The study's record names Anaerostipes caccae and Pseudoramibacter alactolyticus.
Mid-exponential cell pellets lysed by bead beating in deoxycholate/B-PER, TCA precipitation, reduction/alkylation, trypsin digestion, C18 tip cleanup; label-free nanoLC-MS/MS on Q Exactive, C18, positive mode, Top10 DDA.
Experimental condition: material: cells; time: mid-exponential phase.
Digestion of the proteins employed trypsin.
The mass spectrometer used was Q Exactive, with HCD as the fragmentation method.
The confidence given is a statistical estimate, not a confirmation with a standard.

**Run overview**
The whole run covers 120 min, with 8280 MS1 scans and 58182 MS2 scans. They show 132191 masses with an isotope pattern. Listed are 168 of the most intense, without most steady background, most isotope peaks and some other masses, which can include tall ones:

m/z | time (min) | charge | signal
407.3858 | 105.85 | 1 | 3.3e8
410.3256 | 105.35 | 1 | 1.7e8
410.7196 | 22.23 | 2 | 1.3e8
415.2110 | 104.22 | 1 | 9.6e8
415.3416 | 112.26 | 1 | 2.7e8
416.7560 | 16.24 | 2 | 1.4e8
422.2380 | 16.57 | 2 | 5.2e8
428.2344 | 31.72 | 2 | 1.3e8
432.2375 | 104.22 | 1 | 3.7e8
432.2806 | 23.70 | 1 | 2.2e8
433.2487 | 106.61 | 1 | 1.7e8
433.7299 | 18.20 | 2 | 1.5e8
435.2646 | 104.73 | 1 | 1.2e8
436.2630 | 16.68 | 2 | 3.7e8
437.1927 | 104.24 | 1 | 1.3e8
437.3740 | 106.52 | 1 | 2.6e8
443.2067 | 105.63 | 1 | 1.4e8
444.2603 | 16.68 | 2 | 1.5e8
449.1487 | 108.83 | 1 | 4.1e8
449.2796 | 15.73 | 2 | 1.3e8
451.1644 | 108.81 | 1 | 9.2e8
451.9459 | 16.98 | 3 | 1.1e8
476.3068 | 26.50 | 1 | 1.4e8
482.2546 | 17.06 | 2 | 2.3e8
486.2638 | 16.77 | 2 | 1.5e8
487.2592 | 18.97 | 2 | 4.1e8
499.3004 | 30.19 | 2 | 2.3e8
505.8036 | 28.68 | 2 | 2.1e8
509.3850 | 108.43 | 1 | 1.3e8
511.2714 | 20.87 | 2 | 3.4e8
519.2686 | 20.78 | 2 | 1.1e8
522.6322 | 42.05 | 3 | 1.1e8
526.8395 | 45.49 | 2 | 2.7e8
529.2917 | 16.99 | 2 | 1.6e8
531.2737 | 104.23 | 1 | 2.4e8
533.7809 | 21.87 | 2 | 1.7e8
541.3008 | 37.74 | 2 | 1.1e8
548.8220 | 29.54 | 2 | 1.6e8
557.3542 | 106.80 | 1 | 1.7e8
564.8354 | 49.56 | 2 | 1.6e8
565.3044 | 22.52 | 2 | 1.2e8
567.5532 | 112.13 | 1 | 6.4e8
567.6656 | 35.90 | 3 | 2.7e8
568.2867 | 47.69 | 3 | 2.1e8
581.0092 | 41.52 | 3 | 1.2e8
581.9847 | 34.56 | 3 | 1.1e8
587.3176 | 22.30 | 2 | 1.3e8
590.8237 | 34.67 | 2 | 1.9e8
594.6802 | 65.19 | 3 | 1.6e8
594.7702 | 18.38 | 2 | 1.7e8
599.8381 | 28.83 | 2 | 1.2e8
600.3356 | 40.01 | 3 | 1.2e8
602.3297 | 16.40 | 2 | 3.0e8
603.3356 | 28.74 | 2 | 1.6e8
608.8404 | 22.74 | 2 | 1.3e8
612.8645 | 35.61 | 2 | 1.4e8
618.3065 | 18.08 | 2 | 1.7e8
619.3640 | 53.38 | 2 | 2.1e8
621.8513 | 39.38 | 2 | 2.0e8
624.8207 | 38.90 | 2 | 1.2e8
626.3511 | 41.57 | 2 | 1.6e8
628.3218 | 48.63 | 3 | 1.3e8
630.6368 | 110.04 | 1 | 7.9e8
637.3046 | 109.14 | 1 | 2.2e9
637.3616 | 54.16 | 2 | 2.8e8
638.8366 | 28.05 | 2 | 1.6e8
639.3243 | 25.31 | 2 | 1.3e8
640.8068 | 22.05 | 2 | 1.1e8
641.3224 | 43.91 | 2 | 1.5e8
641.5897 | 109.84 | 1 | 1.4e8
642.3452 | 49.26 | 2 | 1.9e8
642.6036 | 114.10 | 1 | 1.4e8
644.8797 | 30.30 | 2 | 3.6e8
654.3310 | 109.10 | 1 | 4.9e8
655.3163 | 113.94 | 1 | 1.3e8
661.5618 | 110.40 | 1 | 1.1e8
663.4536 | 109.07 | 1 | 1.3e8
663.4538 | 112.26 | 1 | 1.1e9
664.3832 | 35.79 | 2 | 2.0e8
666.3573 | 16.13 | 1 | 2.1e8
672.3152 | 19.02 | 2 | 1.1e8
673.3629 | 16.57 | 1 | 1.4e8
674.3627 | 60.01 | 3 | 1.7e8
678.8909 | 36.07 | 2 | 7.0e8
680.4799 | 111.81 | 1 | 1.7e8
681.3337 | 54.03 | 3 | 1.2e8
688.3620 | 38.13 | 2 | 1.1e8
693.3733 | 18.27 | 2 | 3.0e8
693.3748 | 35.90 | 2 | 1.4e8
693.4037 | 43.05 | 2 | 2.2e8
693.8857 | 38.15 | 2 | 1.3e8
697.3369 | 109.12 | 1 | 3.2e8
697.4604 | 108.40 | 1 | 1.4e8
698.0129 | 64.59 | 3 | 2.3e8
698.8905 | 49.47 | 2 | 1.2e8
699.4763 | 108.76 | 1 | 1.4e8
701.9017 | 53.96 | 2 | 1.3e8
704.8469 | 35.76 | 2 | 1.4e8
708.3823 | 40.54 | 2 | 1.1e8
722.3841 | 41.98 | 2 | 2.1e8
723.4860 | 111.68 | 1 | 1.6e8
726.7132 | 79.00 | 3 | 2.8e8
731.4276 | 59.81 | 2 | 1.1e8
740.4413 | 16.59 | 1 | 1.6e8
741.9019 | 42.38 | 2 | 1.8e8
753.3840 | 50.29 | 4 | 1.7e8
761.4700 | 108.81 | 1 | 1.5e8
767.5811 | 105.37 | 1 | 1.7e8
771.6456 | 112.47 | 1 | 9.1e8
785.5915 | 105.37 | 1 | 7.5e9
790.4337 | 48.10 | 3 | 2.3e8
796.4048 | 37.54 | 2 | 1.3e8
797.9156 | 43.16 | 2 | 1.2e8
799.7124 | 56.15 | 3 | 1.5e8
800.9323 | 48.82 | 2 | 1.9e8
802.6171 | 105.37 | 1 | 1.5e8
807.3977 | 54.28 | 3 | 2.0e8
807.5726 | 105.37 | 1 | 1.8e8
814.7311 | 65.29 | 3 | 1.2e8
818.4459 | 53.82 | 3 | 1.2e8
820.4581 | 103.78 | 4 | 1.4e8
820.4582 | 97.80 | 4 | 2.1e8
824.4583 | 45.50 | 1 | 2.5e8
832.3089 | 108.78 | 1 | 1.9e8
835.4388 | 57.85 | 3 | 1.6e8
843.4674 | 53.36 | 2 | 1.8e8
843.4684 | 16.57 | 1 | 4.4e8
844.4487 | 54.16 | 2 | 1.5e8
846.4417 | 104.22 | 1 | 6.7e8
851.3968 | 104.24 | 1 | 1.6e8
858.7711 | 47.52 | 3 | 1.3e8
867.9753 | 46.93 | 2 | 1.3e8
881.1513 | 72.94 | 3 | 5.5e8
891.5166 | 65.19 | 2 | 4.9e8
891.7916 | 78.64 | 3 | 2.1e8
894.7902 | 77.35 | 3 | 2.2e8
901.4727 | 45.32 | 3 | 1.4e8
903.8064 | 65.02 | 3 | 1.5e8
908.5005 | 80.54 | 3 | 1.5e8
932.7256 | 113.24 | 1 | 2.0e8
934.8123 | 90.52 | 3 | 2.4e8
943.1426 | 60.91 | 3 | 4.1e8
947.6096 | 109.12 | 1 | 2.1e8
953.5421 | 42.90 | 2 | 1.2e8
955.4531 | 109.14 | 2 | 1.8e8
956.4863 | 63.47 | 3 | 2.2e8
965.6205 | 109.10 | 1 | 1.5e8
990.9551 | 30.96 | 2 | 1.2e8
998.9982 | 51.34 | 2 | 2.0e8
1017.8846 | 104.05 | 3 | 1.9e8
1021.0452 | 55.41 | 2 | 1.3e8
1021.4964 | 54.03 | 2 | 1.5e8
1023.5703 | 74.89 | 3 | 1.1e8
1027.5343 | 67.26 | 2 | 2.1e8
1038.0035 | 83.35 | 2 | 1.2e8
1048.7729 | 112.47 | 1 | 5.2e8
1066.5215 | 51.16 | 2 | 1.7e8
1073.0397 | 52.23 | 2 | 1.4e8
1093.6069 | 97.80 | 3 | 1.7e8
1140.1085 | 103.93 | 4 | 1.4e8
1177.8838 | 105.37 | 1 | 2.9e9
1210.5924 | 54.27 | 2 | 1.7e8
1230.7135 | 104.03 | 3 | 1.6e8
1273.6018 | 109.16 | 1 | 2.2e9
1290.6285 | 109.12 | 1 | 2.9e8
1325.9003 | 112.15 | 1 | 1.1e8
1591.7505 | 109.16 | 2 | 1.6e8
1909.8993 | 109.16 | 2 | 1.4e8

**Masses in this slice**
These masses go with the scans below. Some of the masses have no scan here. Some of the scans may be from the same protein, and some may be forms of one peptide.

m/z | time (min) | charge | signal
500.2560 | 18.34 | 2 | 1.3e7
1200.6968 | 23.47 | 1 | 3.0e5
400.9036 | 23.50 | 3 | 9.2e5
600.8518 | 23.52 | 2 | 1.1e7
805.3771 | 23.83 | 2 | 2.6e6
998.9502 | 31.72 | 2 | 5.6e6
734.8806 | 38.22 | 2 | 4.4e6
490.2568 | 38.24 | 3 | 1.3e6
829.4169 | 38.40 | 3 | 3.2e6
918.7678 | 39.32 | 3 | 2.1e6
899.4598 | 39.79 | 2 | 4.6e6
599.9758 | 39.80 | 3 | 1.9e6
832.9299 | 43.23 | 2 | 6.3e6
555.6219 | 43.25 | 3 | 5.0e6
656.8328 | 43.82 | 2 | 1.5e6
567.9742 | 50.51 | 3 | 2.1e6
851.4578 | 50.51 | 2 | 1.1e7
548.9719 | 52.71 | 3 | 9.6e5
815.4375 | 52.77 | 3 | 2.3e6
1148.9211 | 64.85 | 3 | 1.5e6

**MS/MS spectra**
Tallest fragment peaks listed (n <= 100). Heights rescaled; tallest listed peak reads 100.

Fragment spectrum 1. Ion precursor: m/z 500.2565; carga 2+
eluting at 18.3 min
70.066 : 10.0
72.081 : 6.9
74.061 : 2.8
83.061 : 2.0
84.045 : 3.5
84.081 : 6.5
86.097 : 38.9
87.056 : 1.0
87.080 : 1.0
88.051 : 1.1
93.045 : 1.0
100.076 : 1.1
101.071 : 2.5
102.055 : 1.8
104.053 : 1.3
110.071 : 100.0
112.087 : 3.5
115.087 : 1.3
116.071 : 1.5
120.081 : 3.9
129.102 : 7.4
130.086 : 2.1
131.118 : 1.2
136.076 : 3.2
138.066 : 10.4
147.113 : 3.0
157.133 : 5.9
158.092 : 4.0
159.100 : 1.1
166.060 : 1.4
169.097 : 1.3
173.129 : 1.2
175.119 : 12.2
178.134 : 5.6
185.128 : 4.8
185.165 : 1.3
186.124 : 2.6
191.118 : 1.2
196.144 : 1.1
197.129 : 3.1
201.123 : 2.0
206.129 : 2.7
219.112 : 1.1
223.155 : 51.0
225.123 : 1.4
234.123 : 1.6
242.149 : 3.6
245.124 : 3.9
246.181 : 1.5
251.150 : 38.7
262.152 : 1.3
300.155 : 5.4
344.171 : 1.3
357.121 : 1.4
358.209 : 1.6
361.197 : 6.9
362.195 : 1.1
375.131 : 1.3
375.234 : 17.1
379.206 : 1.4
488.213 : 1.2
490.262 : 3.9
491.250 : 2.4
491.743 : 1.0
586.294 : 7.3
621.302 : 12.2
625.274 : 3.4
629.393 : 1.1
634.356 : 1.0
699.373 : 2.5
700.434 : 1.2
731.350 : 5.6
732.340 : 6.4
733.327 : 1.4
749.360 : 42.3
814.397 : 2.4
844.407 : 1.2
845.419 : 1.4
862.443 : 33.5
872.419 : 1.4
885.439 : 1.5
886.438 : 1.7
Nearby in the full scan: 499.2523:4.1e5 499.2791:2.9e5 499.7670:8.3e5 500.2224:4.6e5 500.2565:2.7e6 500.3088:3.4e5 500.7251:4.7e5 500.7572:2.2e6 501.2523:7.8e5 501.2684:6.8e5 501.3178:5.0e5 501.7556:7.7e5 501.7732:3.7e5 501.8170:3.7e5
Peptide call: HLQMDLSR
Posterior probability: 0.99
Peak assignments:
84.05: Imm-Q-NH3
86.10: Imm-L/I
101.07: Imm-Q
104.05: Imm-M
110.07: Imm-H
112.09: Imm-R-NH3
158.09: y_1-NH3
173.13: internal LS-CO
175.12: y_1
201.12: internal LS
223.16: a_2
242.15: internal LQ
245.12: y_2-NH3
251.15: b_2
262.15: y_2
358.21: y_3-NH3
361.20: b_3-H2O
375.13: internal QMD
375.23: y_3
379.21: b_3
488.21: internal LQMD
490.26: y_4
491.25: prec-H2O(2+)
491.74: prec-NH3(2+)
621.30: y_5
625.27: b_5
731.35: y_6-H2O
732.34: y_6-NH3
749.36: y_6
845.42: y_7-NH3
862.44: y_7

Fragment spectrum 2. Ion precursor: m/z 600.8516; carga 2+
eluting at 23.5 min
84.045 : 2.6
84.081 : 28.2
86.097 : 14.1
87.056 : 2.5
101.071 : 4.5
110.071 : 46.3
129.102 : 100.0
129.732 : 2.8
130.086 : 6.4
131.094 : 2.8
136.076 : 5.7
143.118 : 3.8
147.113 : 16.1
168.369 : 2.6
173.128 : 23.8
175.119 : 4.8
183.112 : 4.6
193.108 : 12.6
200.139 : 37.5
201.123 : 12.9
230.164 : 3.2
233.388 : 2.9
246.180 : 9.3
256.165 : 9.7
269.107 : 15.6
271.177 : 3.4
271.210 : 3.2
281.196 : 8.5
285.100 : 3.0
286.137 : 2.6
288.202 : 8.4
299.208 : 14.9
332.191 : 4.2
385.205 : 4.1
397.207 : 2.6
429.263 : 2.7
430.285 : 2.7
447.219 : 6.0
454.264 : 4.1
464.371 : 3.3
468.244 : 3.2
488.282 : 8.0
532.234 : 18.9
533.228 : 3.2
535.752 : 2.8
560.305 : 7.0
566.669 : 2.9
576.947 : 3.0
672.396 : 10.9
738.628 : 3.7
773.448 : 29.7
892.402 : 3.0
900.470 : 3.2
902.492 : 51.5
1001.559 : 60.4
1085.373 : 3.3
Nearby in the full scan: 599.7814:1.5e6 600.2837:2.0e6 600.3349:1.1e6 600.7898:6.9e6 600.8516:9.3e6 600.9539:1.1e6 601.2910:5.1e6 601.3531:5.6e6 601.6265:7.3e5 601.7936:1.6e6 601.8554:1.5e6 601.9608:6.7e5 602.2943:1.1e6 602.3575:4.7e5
Peptide call: AKVETAIAELR
Posterior probability: 0.99
Peak assignments:
84.05: Imm-E-H2O
84.08: Imm-K-NH3
86.10: Imm-L/I
175.12: y_1
183.11: b_2-NH3
200.14: b_2
256.17: internal AIA
271.18: y_2-NH3
271.21: a_3
281.20: b_3-H2O
288.20: y_2
299.21: b_3
385.21: internal AIAE
488.28: y_4
672.40: y_6
773.45: y_7
902.49: y_8
1001.56: y_9

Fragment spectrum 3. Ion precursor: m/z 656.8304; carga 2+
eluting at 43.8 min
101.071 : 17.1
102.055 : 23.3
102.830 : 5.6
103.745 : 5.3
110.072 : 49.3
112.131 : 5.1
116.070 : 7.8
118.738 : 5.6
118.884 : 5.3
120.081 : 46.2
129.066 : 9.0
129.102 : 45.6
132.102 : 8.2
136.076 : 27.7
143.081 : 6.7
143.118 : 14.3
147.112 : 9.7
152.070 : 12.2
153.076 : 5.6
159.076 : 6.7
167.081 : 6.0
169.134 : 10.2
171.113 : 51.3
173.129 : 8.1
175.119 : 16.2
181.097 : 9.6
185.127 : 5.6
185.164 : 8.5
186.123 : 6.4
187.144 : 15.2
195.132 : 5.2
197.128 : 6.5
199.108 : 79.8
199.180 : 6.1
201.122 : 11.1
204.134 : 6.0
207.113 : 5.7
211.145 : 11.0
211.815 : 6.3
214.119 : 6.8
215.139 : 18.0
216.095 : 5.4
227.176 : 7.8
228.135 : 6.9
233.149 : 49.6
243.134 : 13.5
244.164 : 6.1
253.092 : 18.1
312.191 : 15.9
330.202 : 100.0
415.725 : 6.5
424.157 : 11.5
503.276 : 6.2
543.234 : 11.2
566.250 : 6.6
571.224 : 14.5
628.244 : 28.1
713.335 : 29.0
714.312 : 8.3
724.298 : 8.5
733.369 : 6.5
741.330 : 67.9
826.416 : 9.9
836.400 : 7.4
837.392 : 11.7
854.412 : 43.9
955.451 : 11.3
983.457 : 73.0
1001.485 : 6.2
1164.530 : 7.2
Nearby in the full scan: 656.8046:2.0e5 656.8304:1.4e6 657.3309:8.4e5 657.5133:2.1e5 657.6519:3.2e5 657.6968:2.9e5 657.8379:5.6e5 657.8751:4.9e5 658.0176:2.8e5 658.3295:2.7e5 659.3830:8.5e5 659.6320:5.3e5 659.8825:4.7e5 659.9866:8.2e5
Peptide call: HDGNFGLIEPTL
Posterior probability: 0.99
Peak assignments:
102.06: Imm-E
110.07: Imm-H
120.08: Imm-F
132.10: y_1
143.12: internal GL-CO
171.11: internal GL
181.10: internal PT-H2O
199.11: internal PT
199.18: internal LI-CO
215.14: y_2-H2O
227.18: internal LI
233.15: y_2
243.13: internal IE
253.09: b_2
312.19: y_3-H2O
330.20: y_3
424.16: b_4
543.23: a_5
571.22: b_5
628.24: b_6
713.34: a_7
724.30: b_7-NH3
741.33: b_7
826.42: a_8
836.40: b_8-H2O
837.39: b_8-NH3
854.41: b_8
983.46: b_9
1164.53: b_11-NH3

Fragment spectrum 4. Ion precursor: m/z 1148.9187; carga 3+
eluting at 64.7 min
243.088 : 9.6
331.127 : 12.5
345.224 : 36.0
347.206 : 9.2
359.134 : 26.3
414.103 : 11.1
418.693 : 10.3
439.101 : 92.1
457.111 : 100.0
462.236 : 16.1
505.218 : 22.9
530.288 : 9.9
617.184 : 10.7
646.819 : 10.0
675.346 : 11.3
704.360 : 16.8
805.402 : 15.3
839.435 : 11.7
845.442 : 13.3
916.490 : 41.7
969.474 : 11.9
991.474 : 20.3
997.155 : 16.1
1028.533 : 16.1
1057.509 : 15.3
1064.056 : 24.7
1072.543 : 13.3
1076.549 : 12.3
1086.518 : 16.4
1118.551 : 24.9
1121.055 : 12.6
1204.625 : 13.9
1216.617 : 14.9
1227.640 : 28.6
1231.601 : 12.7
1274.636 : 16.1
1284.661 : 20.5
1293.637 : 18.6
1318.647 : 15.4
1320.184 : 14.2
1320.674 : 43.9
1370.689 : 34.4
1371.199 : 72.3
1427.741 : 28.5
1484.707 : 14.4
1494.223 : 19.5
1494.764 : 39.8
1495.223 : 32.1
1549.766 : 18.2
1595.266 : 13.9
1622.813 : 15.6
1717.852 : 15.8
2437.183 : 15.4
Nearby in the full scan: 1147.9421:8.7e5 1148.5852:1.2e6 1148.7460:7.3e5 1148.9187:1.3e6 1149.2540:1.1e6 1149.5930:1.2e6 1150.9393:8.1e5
Peptide call: AKFDELTADLVDATRGPVN(deam)QALSDAGISGADLGR
Posterior probability: 0.60
Could also be: AKFDELTADLVDATRGPVNQ(deam)ALSDAGISGADLGR (prob. 0.20)
Peak assignments (best match):
331.13: internal SDAG
345.22: y_3
347.21: b_3
462.24: b_4
675.35: y_7
704.36: b_6
805.40: b_7
845.44: y_9
916.49: y_10
969.47: y_20-NH3(2+)
991.47: b_9
1028.53: y_21(2+)
1064.06: y_22(2+)
1118.55: y_12
1227.64: y_25(2+)
1284.66: y_14-H2O
1318.65: b_12
1320.67: y_27(2+)
1371.20: y_28(2+)
1427.74: y_29(2+)
1484.71: b_30-NH3(2+)
1549.77: y_31(2+)

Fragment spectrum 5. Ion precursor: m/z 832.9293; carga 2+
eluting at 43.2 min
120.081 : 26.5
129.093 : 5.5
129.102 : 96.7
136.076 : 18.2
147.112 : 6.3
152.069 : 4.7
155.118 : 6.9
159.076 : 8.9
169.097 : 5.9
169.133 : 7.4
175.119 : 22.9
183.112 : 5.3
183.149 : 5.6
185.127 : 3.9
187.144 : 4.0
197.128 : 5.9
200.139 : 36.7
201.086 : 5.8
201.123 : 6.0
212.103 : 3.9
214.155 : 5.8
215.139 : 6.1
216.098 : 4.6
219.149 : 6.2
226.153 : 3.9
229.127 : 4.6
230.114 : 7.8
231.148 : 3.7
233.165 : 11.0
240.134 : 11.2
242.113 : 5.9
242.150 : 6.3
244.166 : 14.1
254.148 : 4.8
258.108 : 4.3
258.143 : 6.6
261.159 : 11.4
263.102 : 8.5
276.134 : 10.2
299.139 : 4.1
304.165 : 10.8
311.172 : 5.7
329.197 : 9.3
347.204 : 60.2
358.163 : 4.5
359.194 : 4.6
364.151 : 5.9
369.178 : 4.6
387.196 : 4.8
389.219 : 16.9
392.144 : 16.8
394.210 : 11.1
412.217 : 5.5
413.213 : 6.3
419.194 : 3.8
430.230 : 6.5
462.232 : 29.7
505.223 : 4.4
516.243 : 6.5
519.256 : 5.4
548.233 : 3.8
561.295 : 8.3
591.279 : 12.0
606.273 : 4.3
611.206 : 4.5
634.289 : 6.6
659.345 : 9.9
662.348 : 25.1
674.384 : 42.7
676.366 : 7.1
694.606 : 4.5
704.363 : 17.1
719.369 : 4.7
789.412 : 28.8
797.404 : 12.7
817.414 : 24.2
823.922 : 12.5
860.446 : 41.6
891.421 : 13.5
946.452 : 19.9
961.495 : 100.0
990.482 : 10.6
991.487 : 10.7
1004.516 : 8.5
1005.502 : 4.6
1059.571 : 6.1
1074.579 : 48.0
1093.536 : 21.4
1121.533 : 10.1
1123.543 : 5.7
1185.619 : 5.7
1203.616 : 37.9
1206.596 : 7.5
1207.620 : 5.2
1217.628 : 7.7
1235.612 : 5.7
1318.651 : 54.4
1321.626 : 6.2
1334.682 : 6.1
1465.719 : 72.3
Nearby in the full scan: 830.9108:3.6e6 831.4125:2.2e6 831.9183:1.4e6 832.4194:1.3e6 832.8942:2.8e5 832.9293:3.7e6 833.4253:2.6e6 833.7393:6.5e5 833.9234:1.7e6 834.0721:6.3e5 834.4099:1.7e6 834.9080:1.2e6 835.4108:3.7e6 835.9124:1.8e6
Peptide call: AKFDELTADLVDATR
Posterior probability: 0.99
Peak assignments:
120.08: Imm-F
175.12: y_1
183.11: b_2-NH3
187.14: internal LT-CO
197.13: internal LT-H2O
200.14: b_2
215.14: internal LT
263.10: internal FD
329.20: b_3-H2O
347.20: b_3
358.16: internal DEL
392.14: internal FDE
462.23: b_4
561.30: y_5
591.28: b_5
674.38: y_6
676.37: a_6
704.36: b_6
789.41: y_7
797.40: y_14(2+)
823.92: prec-H2O(2+)
860.45: y_8
961.50: y_9
991.49: b_9
1074.58: y_10
1185.62: b_11-H2O
1203.62: b_11
1318.65: b_12
1465.72: y_13

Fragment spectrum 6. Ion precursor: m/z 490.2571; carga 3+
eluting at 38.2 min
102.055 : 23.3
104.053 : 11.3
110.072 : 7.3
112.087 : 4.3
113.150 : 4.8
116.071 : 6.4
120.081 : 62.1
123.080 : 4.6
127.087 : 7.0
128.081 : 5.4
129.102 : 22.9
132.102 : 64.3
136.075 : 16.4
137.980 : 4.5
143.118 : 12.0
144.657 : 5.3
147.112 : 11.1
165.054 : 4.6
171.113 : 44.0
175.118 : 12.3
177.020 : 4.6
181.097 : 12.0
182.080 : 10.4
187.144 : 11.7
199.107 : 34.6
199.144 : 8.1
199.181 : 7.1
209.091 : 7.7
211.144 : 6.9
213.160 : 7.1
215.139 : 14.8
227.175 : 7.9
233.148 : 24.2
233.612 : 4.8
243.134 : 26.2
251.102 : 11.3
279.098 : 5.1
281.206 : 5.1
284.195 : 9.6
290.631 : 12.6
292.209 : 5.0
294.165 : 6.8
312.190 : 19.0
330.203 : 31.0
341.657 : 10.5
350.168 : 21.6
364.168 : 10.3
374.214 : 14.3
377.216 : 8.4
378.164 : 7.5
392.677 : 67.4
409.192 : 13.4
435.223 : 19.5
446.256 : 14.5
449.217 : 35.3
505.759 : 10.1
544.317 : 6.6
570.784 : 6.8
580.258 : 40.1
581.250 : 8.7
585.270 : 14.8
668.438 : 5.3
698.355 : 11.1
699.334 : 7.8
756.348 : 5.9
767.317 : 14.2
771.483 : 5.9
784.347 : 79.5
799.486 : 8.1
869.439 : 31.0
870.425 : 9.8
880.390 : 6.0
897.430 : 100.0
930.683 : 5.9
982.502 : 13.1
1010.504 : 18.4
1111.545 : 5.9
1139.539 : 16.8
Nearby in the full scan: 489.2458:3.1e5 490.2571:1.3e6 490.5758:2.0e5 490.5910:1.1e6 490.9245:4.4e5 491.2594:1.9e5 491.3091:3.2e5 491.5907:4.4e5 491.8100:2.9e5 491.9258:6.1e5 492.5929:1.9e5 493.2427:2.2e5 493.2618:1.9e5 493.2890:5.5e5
Against scan 3, this peptide measures about 156.10 Da heavier. The peaks in common include scan 3's y_1, y_2 and y_3. Moved by the same mass: that scan's b_2 to 409.19 (b_3 here), b_4 to 580.26 (b_5 here), b_6 to 784.35 (b_7 here), b_7 to 897.43 (b_8 here), b_8 to 1010.50 (b_9 here).
Peptide call: RHDGNFGLIEPTL
Posterior probability: 0.99
Peak assignments:
102.06: Imm-E
110.07: Imm-H
112.09: Imm-R-NH3
120.08: Imm-F
132.10: y_1
143.12: internal GL-CO
171.11: internal GL
181.10: internal PT-H2O
199.11: internal PT
199.18: internal LI-CO
215.14: y_2-H2O
227.18: internal LI
233.15: y_2
233.61: b_4(2+)
243.13: internal IE
284.20: internal GLI
290.63: b_5(2+)
294.17: b_2
312.19: y_3-H2O
330.20: y_3
364.17: b_6(2+)
392.68: b_7(2+)
409.19: b_3
449.22: b_8(2+)
505.76: b_9(2+)
580.26: b_5
756.35: a_7
767.32: b_7-NH3
784.35: b_7
869.44: a_8
880.39: b_8-NH3
897.43: b_8
1010.50: b_9
1139.54: b_10

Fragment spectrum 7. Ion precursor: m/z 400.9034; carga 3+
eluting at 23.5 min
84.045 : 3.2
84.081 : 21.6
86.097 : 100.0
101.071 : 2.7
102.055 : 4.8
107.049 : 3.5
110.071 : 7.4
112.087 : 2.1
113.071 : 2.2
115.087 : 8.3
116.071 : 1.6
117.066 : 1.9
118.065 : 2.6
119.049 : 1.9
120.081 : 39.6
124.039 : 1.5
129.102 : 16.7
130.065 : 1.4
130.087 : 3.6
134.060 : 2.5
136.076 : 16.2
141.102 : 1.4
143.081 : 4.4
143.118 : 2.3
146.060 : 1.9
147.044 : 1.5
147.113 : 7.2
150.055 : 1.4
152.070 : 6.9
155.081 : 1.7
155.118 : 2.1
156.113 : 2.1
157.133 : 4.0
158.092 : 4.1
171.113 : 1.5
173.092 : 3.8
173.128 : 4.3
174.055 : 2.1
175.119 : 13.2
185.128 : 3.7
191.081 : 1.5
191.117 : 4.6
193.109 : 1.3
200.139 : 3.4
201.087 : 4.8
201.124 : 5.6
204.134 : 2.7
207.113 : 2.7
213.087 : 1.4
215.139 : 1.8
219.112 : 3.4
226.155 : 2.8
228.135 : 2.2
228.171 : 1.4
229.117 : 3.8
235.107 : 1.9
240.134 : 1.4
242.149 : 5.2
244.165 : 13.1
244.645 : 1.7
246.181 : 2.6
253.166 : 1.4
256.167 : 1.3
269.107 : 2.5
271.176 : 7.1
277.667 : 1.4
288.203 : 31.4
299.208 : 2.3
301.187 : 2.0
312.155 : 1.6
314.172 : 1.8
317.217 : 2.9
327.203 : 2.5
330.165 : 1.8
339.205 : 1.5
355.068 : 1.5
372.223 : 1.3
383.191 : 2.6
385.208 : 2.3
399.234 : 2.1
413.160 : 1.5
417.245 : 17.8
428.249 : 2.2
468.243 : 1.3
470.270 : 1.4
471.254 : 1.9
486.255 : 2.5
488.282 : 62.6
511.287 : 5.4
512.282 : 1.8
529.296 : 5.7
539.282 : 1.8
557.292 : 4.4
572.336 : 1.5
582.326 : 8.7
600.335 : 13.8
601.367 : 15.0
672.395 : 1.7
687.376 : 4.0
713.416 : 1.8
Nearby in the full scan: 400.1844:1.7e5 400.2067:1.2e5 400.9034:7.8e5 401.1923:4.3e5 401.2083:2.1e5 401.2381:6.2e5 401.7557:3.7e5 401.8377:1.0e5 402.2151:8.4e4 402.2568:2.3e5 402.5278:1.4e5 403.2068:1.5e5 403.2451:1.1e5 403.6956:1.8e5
The same neutral mass as scan 2, in a different charge state and at about the same time. Shared peaks include that scan's b_2, b_3, y_1, y_2 and y_4.
Peptide call: AKVETAIAELR
Posterior probability: 0.99
Peak assignments:
84.05: Imm-E-H2O
84.08: Imm-K-NH3
86.10: Imm-L/I
102.06: Imm-E
112.09: Imm-R-NH3
141.10: b_3-H2O(2+)
155.08: internal TA-H2O
157.13: internal AI-CO
158.09: y_1-NH3
173.09: internal TA
175.12: y_1
185.13: internal AI
200.14: b_2
201.09: internal AE
201.12: internal VE-CO
228.17: internal KV
229.12: internal VE
244.65: y_4(2+)
256.17: internal AIA
271.18: y_2-NH3
288.20: y_2
299.21: b_3
301.19: y_5(2+)
312.16: internal VET-H2O
314.17: internal IAE
330.17: internal VET
385.21: internal AIAE
399.23: y_3-H2O
417.25: y_3
428.25: b_4
470.27: y_4-H2O
471.25: y_4-NH3
488.28: y_4
511.29: b_5-H2O
529.30: b_5
572.34: a_6
582.33: b_6-H2O
600.34: b_6
601.37: y_5
713.42: b_7

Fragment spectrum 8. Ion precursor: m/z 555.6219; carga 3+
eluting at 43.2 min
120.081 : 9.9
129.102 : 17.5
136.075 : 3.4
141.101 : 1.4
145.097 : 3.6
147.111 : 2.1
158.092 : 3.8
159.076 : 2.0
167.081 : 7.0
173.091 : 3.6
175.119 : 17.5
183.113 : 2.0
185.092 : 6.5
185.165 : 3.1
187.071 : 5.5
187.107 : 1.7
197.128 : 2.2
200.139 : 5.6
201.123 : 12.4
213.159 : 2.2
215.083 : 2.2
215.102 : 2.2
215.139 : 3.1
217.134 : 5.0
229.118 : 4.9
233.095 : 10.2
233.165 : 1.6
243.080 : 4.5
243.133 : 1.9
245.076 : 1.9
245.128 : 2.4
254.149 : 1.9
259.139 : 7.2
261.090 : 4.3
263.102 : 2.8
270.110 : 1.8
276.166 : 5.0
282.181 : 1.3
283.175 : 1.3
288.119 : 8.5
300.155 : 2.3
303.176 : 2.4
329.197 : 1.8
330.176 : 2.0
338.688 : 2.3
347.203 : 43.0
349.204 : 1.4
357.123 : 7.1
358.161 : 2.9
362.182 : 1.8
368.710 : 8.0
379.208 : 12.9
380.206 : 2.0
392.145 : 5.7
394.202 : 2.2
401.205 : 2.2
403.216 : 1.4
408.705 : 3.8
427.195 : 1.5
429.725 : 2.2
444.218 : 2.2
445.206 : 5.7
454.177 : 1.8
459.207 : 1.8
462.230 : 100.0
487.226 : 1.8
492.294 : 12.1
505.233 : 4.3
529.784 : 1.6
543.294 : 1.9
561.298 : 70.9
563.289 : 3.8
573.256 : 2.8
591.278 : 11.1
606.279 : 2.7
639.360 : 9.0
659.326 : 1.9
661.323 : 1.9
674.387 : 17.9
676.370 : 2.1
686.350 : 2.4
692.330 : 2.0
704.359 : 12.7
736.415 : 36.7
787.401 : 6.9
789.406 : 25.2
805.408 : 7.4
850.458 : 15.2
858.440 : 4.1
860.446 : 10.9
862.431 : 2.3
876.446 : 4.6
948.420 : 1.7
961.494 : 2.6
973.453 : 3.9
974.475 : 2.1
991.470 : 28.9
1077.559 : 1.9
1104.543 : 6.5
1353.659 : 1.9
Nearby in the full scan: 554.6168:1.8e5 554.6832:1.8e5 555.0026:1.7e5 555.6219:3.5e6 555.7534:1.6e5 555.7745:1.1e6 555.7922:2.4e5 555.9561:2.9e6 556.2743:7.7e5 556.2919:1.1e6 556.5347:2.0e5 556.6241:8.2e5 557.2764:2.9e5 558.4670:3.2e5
The same neutral mass as scan 5, in a different charge state and at about the same time. Shared peaks include scan 5's b_6, b_9, y_1, y_5, y_6, y_7, y_8 and y_9.
Peptide call: AKFDELTADLVDATR
Posterior probability: 0.98
Peak assignments:
120.08: Imm-F
145.10: internal TA-CO
158.09: y_1-NH3
159.08: internal AD-CO
173.09: internal TA
175.12: y_1
183.11: b_2-NH3
185.17: internal LV-CO
187.07: internal AD
187.11: internal VD-CO
197.13: internal LT-H2O
200.14: b_2
201.12: internal DL-CO
213.16: internal LV
215.10: internal VD
215.14: internal LT
229.12: internal DL
243.13: internal EL
245.08: internal DE
259.14: y_2-NH3
263.10: internal FD
270.11: internal TAD-H2O
276.17: y_2
288.12: internal TAD
300.16: internal ADL
329.20: b_3-H2O
330.18: b_3-NH3
347.20: b_3
358.16: internal DEL
392.15: internal FDE
394.20: b_7-H2O(2+)
401.21: internal LTAD
429.73: b_8-H2O(2+)
444.22: b_4-H2O
445.21: b_4-NH3
459.21: internal DELT
462.23: b_4
543.29: y_5-H2O
561.30: y_5
591.28: b_5
674.39: y_6
676.37: a_6
686.35: b_6-H2O
704.36: b_6
787.40: b_7-H2O
789.41: y_7
805.41: b_7
858.44: b_8-H2O
860.45: y_8
876.45: b_8
961.49: y_9
973.45: b_9-H2O
991.47: b_9
1104.54: b_10

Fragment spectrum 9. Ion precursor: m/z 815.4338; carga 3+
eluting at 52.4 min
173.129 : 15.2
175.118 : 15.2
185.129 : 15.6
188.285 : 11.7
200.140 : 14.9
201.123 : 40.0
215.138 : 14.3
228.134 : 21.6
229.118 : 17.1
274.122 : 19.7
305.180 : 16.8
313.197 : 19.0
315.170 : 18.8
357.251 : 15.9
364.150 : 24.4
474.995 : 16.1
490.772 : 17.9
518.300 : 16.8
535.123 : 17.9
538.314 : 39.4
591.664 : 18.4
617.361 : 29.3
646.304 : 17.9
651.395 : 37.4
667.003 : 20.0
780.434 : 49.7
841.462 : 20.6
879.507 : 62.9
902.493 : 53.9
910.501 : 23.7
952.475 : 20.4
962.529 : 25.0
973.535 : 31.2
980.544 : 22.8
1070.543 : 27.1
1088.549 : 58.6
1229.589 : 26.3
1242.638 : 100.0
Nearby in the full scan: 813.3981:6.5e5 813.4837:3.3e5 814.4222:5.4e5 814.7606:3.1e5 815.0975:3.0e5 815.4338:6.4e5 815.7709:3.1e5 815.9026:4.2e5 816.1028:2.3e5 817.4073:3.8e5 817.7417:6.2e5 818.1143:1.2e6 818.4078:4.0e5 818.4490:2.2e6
Peptide call: RGVPQIEVTFDIDAN(deam)GIVNVSAK via the M+1 peak
Posterior probability: 0.90
Peak assignments:
200.14: y_2-H2O
201.12: y_2-NH3
229.12: internal EV
305.18: y_3
313.20: b_3
364.15: internal TFD
490.77: b_9(2+)
518.30: y_5
538.31: b_5
617.36: y_6
651.40: b_6
780.43: b_7
879.51: b_8
902.49: y_9
962.53: b_9-H2O
973.54: y_10
980.54: b_9
1070.54: y_11-H2O
1088.55: y_11
1242.64: b_11

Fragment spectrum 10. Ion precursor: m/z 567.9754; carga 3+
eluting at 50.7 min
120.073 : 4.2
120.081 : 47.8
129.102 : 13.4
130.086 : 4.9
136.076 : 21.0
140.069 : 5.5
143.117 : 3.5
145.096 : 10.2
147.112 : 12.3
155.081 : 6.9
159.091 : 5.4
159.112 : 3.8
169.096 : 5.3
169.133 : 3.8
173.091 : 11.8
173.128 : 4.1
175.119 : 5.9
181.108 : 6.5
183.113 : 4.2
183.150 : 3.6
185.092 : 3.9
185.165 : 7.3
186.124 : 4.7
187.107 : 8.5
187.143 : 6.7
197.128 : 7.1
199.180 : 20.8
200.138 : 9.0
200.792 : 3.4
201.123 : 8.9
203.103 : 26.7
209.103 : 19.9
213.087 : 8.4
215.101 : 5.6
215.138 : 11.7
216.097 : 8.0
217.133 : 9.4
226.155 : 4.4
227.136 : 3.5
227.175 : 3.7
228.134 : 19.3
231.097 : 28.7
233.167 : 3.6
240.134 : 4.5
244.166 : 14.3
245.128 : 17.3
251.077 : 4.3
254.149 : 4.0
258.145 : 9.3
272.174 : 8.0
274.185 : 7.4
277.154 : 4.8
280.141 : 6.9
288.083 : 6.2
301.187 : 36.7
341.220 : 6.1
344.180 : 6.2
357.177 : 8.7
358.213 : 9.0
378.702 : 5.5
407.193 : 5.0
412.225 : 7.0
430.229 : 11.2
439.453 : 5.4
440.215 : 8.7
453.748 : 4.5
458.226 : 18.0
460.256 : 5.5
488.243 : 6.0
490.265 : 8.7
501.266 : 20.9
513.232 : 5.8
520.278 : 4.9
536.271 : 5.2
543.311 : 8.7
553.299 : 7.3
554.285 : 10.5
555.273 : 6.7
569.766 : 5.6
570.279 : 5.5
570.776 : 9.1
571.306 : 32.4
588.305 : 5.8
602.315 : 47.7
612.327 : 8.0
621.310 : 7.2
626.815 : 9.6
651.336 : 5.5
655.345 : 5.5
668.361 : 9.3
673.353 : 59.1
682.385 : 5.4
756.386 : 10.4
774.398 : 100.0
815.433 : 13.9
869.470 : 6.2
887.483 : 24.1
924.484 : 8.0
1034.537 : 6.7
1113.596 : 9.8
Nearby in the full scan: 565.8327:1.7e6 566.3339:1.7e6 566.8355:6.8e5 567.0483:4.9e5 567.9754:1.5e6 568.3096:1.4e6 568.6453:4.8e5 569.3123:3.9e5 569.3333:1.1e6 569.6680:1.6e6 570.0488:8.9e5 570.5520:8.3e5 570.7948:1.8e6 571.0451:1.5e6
Peptide call: TEINLPFITATAEGPK
Posterior probability: 0.99
Peak assignments:
120.08: Imm-F
129.10: y_1-H2O
130.09: y_1-NH3
145.10: internal TA-CO
147.11: y_1
155.08: internal GP
173.09: internal TA
187.14: internal IT-CO
197.13: internal IT-H2O
200.14: internal IN-CO
203.10: a_2
213.09: b_2-H2O
215.14: internal IT
217.13: internal PF-CO
226.16: y_2-H2O
227.14: y_2-NH3
228.13: internal IN
231.10: b_2
244.17: y_2
245.13: internal PF
301.19: y_3
341.22: internal INL
344.18: b_3
357.18: internal EIN
358.21: internal LPF
378.70: y_8-H2O(2+)
430.23: y_4
440.22: b_4-H2O
458.23: b_4
501.27: y_5
543.31: a_5
553.30: b_5-H2O
554.29: b_5-NH3
571.31: b_5
602.32: y_6
651.34: b_6-NH3
655.35: y_7-H2O
668.36: b_6
673.35: y_7
756.39: y_8-H2O
774.40: y_8
815.43: b_7
869.47: y_9-H2O
887.48: y_9
1113.60: y_11-H2O

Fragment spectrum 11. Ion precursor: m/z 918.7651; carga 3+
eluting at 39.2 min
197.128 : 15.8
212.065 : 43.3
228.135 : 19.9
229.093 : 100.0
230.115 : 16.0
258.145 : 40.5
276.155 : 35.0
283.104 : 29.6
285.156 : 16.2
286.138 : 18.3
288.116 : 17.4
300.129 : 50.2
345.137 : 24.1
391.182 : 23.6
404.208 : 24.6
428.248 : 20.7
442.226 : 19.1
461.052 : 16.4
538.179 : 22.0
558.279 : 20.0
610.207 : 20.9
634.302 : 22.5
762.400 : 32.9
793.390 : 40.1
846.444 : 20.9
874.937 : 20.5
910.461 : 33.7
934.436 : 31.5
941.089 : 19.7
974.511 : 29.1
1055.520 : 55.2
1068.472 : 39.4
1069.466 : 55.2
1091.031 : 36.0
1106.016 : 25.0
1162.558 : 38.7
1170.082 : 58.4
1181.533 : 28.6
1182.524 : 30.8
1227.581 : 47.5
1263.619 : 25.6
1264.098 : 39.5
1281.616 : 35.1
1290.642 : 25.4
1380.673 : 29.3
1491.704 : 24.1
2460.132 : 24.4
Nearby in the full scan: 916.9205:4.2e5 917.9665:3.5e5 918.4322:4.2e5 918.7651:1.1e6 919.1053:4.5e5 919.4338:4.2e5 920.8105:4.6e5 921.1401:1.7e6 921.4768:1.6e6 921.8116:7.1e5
Peptide call: NNADSAAYQAEQSLKDIGDKATADEK via the M+1 peak
Posterior probability: 0.90
Peak assignments:
212.07: b_2-NH3
229.09: b_2
230.12: internal SAA
258.15: y_2-H2O
276.16: y_2
283.10: b_3-NH3
286.14: internal DIG
288.12: internal TAD
300.13: b_3
345.14: internal EQS
391.18: y_3
634.30: y_6
762.40: y_7
934.44: y_9
1055.52: y_19(2+)
1091.03: y_20(2+)
1162.56: y_11
1170.08: y_22(2+)
1227.58: y_23(2+)
1290.64: y_12
2460.13: b_24-H2O

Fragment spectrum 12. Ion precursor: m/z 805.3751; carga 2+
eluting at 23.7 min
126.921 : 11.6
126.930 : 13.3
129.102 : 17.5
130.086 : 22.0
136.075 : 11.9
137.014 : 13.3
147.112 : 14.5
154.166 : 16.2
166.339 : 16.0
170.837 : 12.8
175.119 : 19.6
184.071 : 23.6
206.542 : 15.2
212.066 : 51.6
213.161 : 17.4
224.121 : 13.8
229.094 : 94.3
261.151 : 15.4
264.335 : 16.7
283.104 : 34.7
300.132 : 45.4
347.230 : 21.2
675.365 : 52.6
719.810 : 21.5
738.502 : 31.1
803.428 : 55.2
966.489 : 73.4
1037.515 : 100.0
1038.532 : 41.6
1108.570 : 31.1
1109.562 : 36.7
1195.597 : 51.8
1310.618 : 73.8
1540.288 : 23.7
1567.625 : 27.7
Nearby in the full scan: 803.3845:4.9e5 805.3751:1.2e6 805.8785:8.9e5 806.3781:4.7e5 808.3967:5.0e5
Peptide call: NNADSAAYQAEQSLK
Posterior probability: 0.99
Peak assignments:
129.10: y_1-H2O
130.09: y_1-NH3
136.08: Imm-Y
147.11: y_1
212.07: b_2-NH3
229.09: b_2
283.10: b_3-NH3
300.13: b_3
347.23: y_3
675.37: y_6
803.43: y_7
966.49: y_8
1037.52: y_9
1108.57: y_10
1195.60: y_11
1310.62: y_12

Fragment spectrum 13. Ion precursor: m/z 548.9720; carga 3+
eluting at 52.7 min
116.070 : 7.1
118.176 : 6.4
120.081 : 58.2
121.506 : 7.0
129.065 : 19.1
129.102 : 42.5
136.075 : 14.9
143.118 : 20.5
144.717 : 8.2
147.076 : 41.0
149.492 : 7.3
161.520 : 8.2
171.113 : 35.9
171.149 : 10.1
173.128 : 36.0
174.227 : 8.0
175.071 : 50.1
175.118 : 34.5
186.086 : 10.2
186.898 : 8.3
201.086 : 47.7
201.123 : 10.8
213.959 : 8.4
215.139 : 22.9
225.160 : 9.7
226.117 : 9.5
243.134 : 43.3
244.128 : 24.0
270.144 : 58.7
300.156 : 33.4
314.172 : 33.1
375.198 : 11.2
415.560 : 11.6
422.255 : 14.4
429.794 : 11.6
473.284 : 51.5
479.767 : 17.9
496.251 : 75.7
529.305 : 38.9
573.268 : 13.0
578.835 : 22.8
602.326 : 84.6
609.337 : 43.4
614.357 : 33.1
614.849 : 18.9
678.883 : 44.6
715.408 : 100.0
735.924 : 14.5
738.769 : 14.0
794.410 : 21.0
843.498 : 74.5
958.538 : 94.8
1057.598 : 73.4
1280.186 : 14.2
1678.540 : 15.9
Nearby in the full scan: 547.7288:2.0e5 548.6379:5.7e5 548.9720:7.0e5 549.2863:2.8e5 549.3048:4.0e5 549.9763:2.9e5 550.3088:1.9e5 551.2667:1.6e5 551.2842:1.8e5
Peptide call: SSIEAVVDKLEGQLR via the M+1 peak
Posterior probability: 0.99
Peak assignments:
143.12: internal AV-CO
147.08: a_2
171.11: internal AV
173.13: internal SI-CO
175.07: b_2
175.12: y_1
186.09: internal GQ
201.09: internal EA
201.12: internal SI
215.14: internal IE-CO
243.13: internal IE
244.13: internal DK
270.14: b_3-H2O
300.16: internal EAV
314.17: internal IEA
422.26: y_7(2+)
473.28: y_4
479.77: y_8(2+)
529.31: y_9(2+)
578.84: y_10(2+)
602.33: y_5
614.36: y_11(2+)
678.88: y_12(2+)
715.41: y_6
843.50: y_7
958.54: y_8
1057.60: y_9

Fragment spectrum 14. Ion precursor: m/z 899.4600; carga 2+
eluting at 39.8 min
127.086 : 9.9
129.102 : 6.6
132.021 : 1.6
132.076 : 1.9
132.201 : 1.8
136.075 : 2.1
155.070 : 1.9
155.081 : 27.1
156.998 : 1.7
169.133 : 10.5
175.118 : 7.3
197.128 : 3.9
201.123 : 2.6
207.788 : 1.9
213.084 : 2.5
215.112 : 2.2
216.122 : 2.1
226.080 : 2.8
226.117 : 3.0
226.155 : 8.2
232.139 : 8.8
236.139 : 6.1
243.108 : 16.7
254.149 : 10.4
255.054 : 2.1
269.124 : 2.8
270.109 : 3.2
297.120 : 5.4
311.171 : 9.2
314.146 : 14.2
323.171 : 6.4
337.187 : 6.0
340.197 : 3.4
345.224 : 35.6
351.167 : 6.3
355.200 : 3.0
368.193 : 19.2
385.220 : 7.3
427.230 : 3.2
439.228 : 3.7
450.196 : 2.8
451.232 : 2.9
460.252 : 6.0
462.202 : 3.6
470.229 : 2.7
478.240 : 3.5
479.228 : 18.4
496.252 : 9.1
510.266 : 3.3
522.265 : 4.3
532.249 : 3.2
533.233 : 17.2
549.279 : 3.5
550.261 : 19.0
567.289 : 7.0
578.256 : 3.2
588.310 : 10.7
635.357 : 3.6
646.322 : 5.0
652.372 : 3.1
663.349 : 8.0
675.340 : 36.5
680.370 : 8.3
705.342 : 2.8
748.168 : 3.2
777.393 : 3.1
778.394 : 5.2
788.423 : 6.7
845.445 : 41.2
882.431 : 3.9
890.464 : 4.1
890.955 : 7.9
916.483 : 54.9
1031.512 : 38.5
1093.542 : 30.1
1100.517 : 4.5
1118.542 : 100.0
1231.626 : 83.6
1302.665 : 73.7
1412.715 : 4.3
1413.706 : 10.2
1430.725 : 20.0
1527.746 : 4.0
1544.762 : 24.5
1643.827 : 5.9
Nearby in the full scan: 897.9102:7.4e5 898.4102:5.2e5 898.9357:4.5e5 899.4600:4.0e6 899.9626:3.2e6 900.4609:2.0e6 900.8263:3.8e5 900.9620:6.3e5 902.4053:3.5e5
Peptide call: GPVNQALSDAGISGADLGR
Posterior probability: 0.99
Peak assignments:
127.09: a_2
155.08: b_2
169.13: internal PV-CO
175.12: y_1
197.13: internal PV
201.12: internal LS
215.11: y_2-NH3
226.16: a_3
232.14: y_2
236.14: b_3-H2O
243.11: internal NQ
254.15: b_3
311.17: internal PVN
314.15: internal NQA
340.20: a_4
345.22: y_3
351.17: b_4-NH3
368.19: b_4
427.23: internal NQAL
439.23: internal PVNQ
460.25: y_4
478.24: b_5-H2O
479.23: b_5-NH3
496.25: b_5
510.27: internal PVNQA
549.28: b_6-H2O
550.26: b_6-NH3
567.29: b_6
588.31: y_6
663.35: b_7-NH3
675.34: y_7
680.37: b_7
788.42: y_8
845.45: y_9
882.43: b_9
916.48: y_10
1031.51: y_11
1118.54: y_12
1231.63: y_13
1302.67: y_14
1412.72: y_15-H2O
1413.71: y_15-NH3
1430.73: y_15
1527.75: y_16-NH3
1544.76: y_16
1643.83: y_17

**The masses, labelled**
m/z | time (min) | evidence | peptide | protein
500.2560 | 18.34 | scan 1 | HLQMDLSR | dnaK
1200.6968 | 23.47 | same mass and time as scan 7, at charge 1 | AKVETAIAELR | dnaK
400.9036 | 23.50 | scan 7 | AKVETAIAELR | dnaK
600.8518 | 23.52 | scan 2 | AKVETAIAELR | dnaK
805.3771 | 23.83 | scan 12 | NNADSAAYQAEQSLK | dnaK
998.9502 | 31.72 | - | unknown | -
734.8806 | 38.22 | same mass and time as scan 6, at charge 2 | RHDGNFGLIEPTL | raiA
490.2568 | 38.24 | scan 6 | RHDGNFGLIEPTL | raiA
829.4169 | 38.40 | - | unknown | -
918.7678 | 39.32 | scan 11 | NNADSAAYQAEQSLKDIGDKATADEK via the M+1 peak | dnaK
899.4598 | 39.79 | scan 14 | GPVNQALSDAGISGADLGR | dnaK
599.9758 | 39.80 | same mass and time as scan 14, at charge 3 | GPVNQALSDAGISGADLGR | dnaK
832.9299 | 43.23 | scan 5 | AKFDELTADLVDATR | dnaK
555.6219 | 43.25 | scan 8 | AKFDELTADLVDATR | dnaK
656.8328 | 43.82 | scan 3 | HDGNFGLIEPTL | raiA
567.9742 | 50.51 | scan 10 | TEINLPFITATAEGPK | dnaK
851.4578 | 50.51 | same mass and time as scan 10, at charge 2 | TEINLPFITATAEGPK | dnaK
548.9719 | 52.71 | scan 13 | SSIEAVVDKLEGQLR via the M+1 peak | raiA
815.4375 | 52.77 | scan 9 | RGVPQIEVTFDIDAN(deam)GIVNVSAK via the M+1 peak | dnaK
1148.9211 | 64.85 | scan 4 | AKFDELTADLVDATRGPVN(deam)QALSDAGISGADLGR (uncertain) | dnaK, if the peptide is right

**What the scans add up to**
- Scans 1, 2, 5, 7, 8, 9, 10, 11, 12 and 14: 8 peptides of Chaperone protein DnaK (dnaK, E6MK02). These scans cover residues 251-308, 439-461 and 509-545 of its 615 residues. Scan 4 may belong here too.
- Scans 3, 6 and 13: 3 peptides of Ribosome hibernation promoting factor (raiA, E6MGH6). These scans cover residues 79-93 and 173-185 of its 185 residues.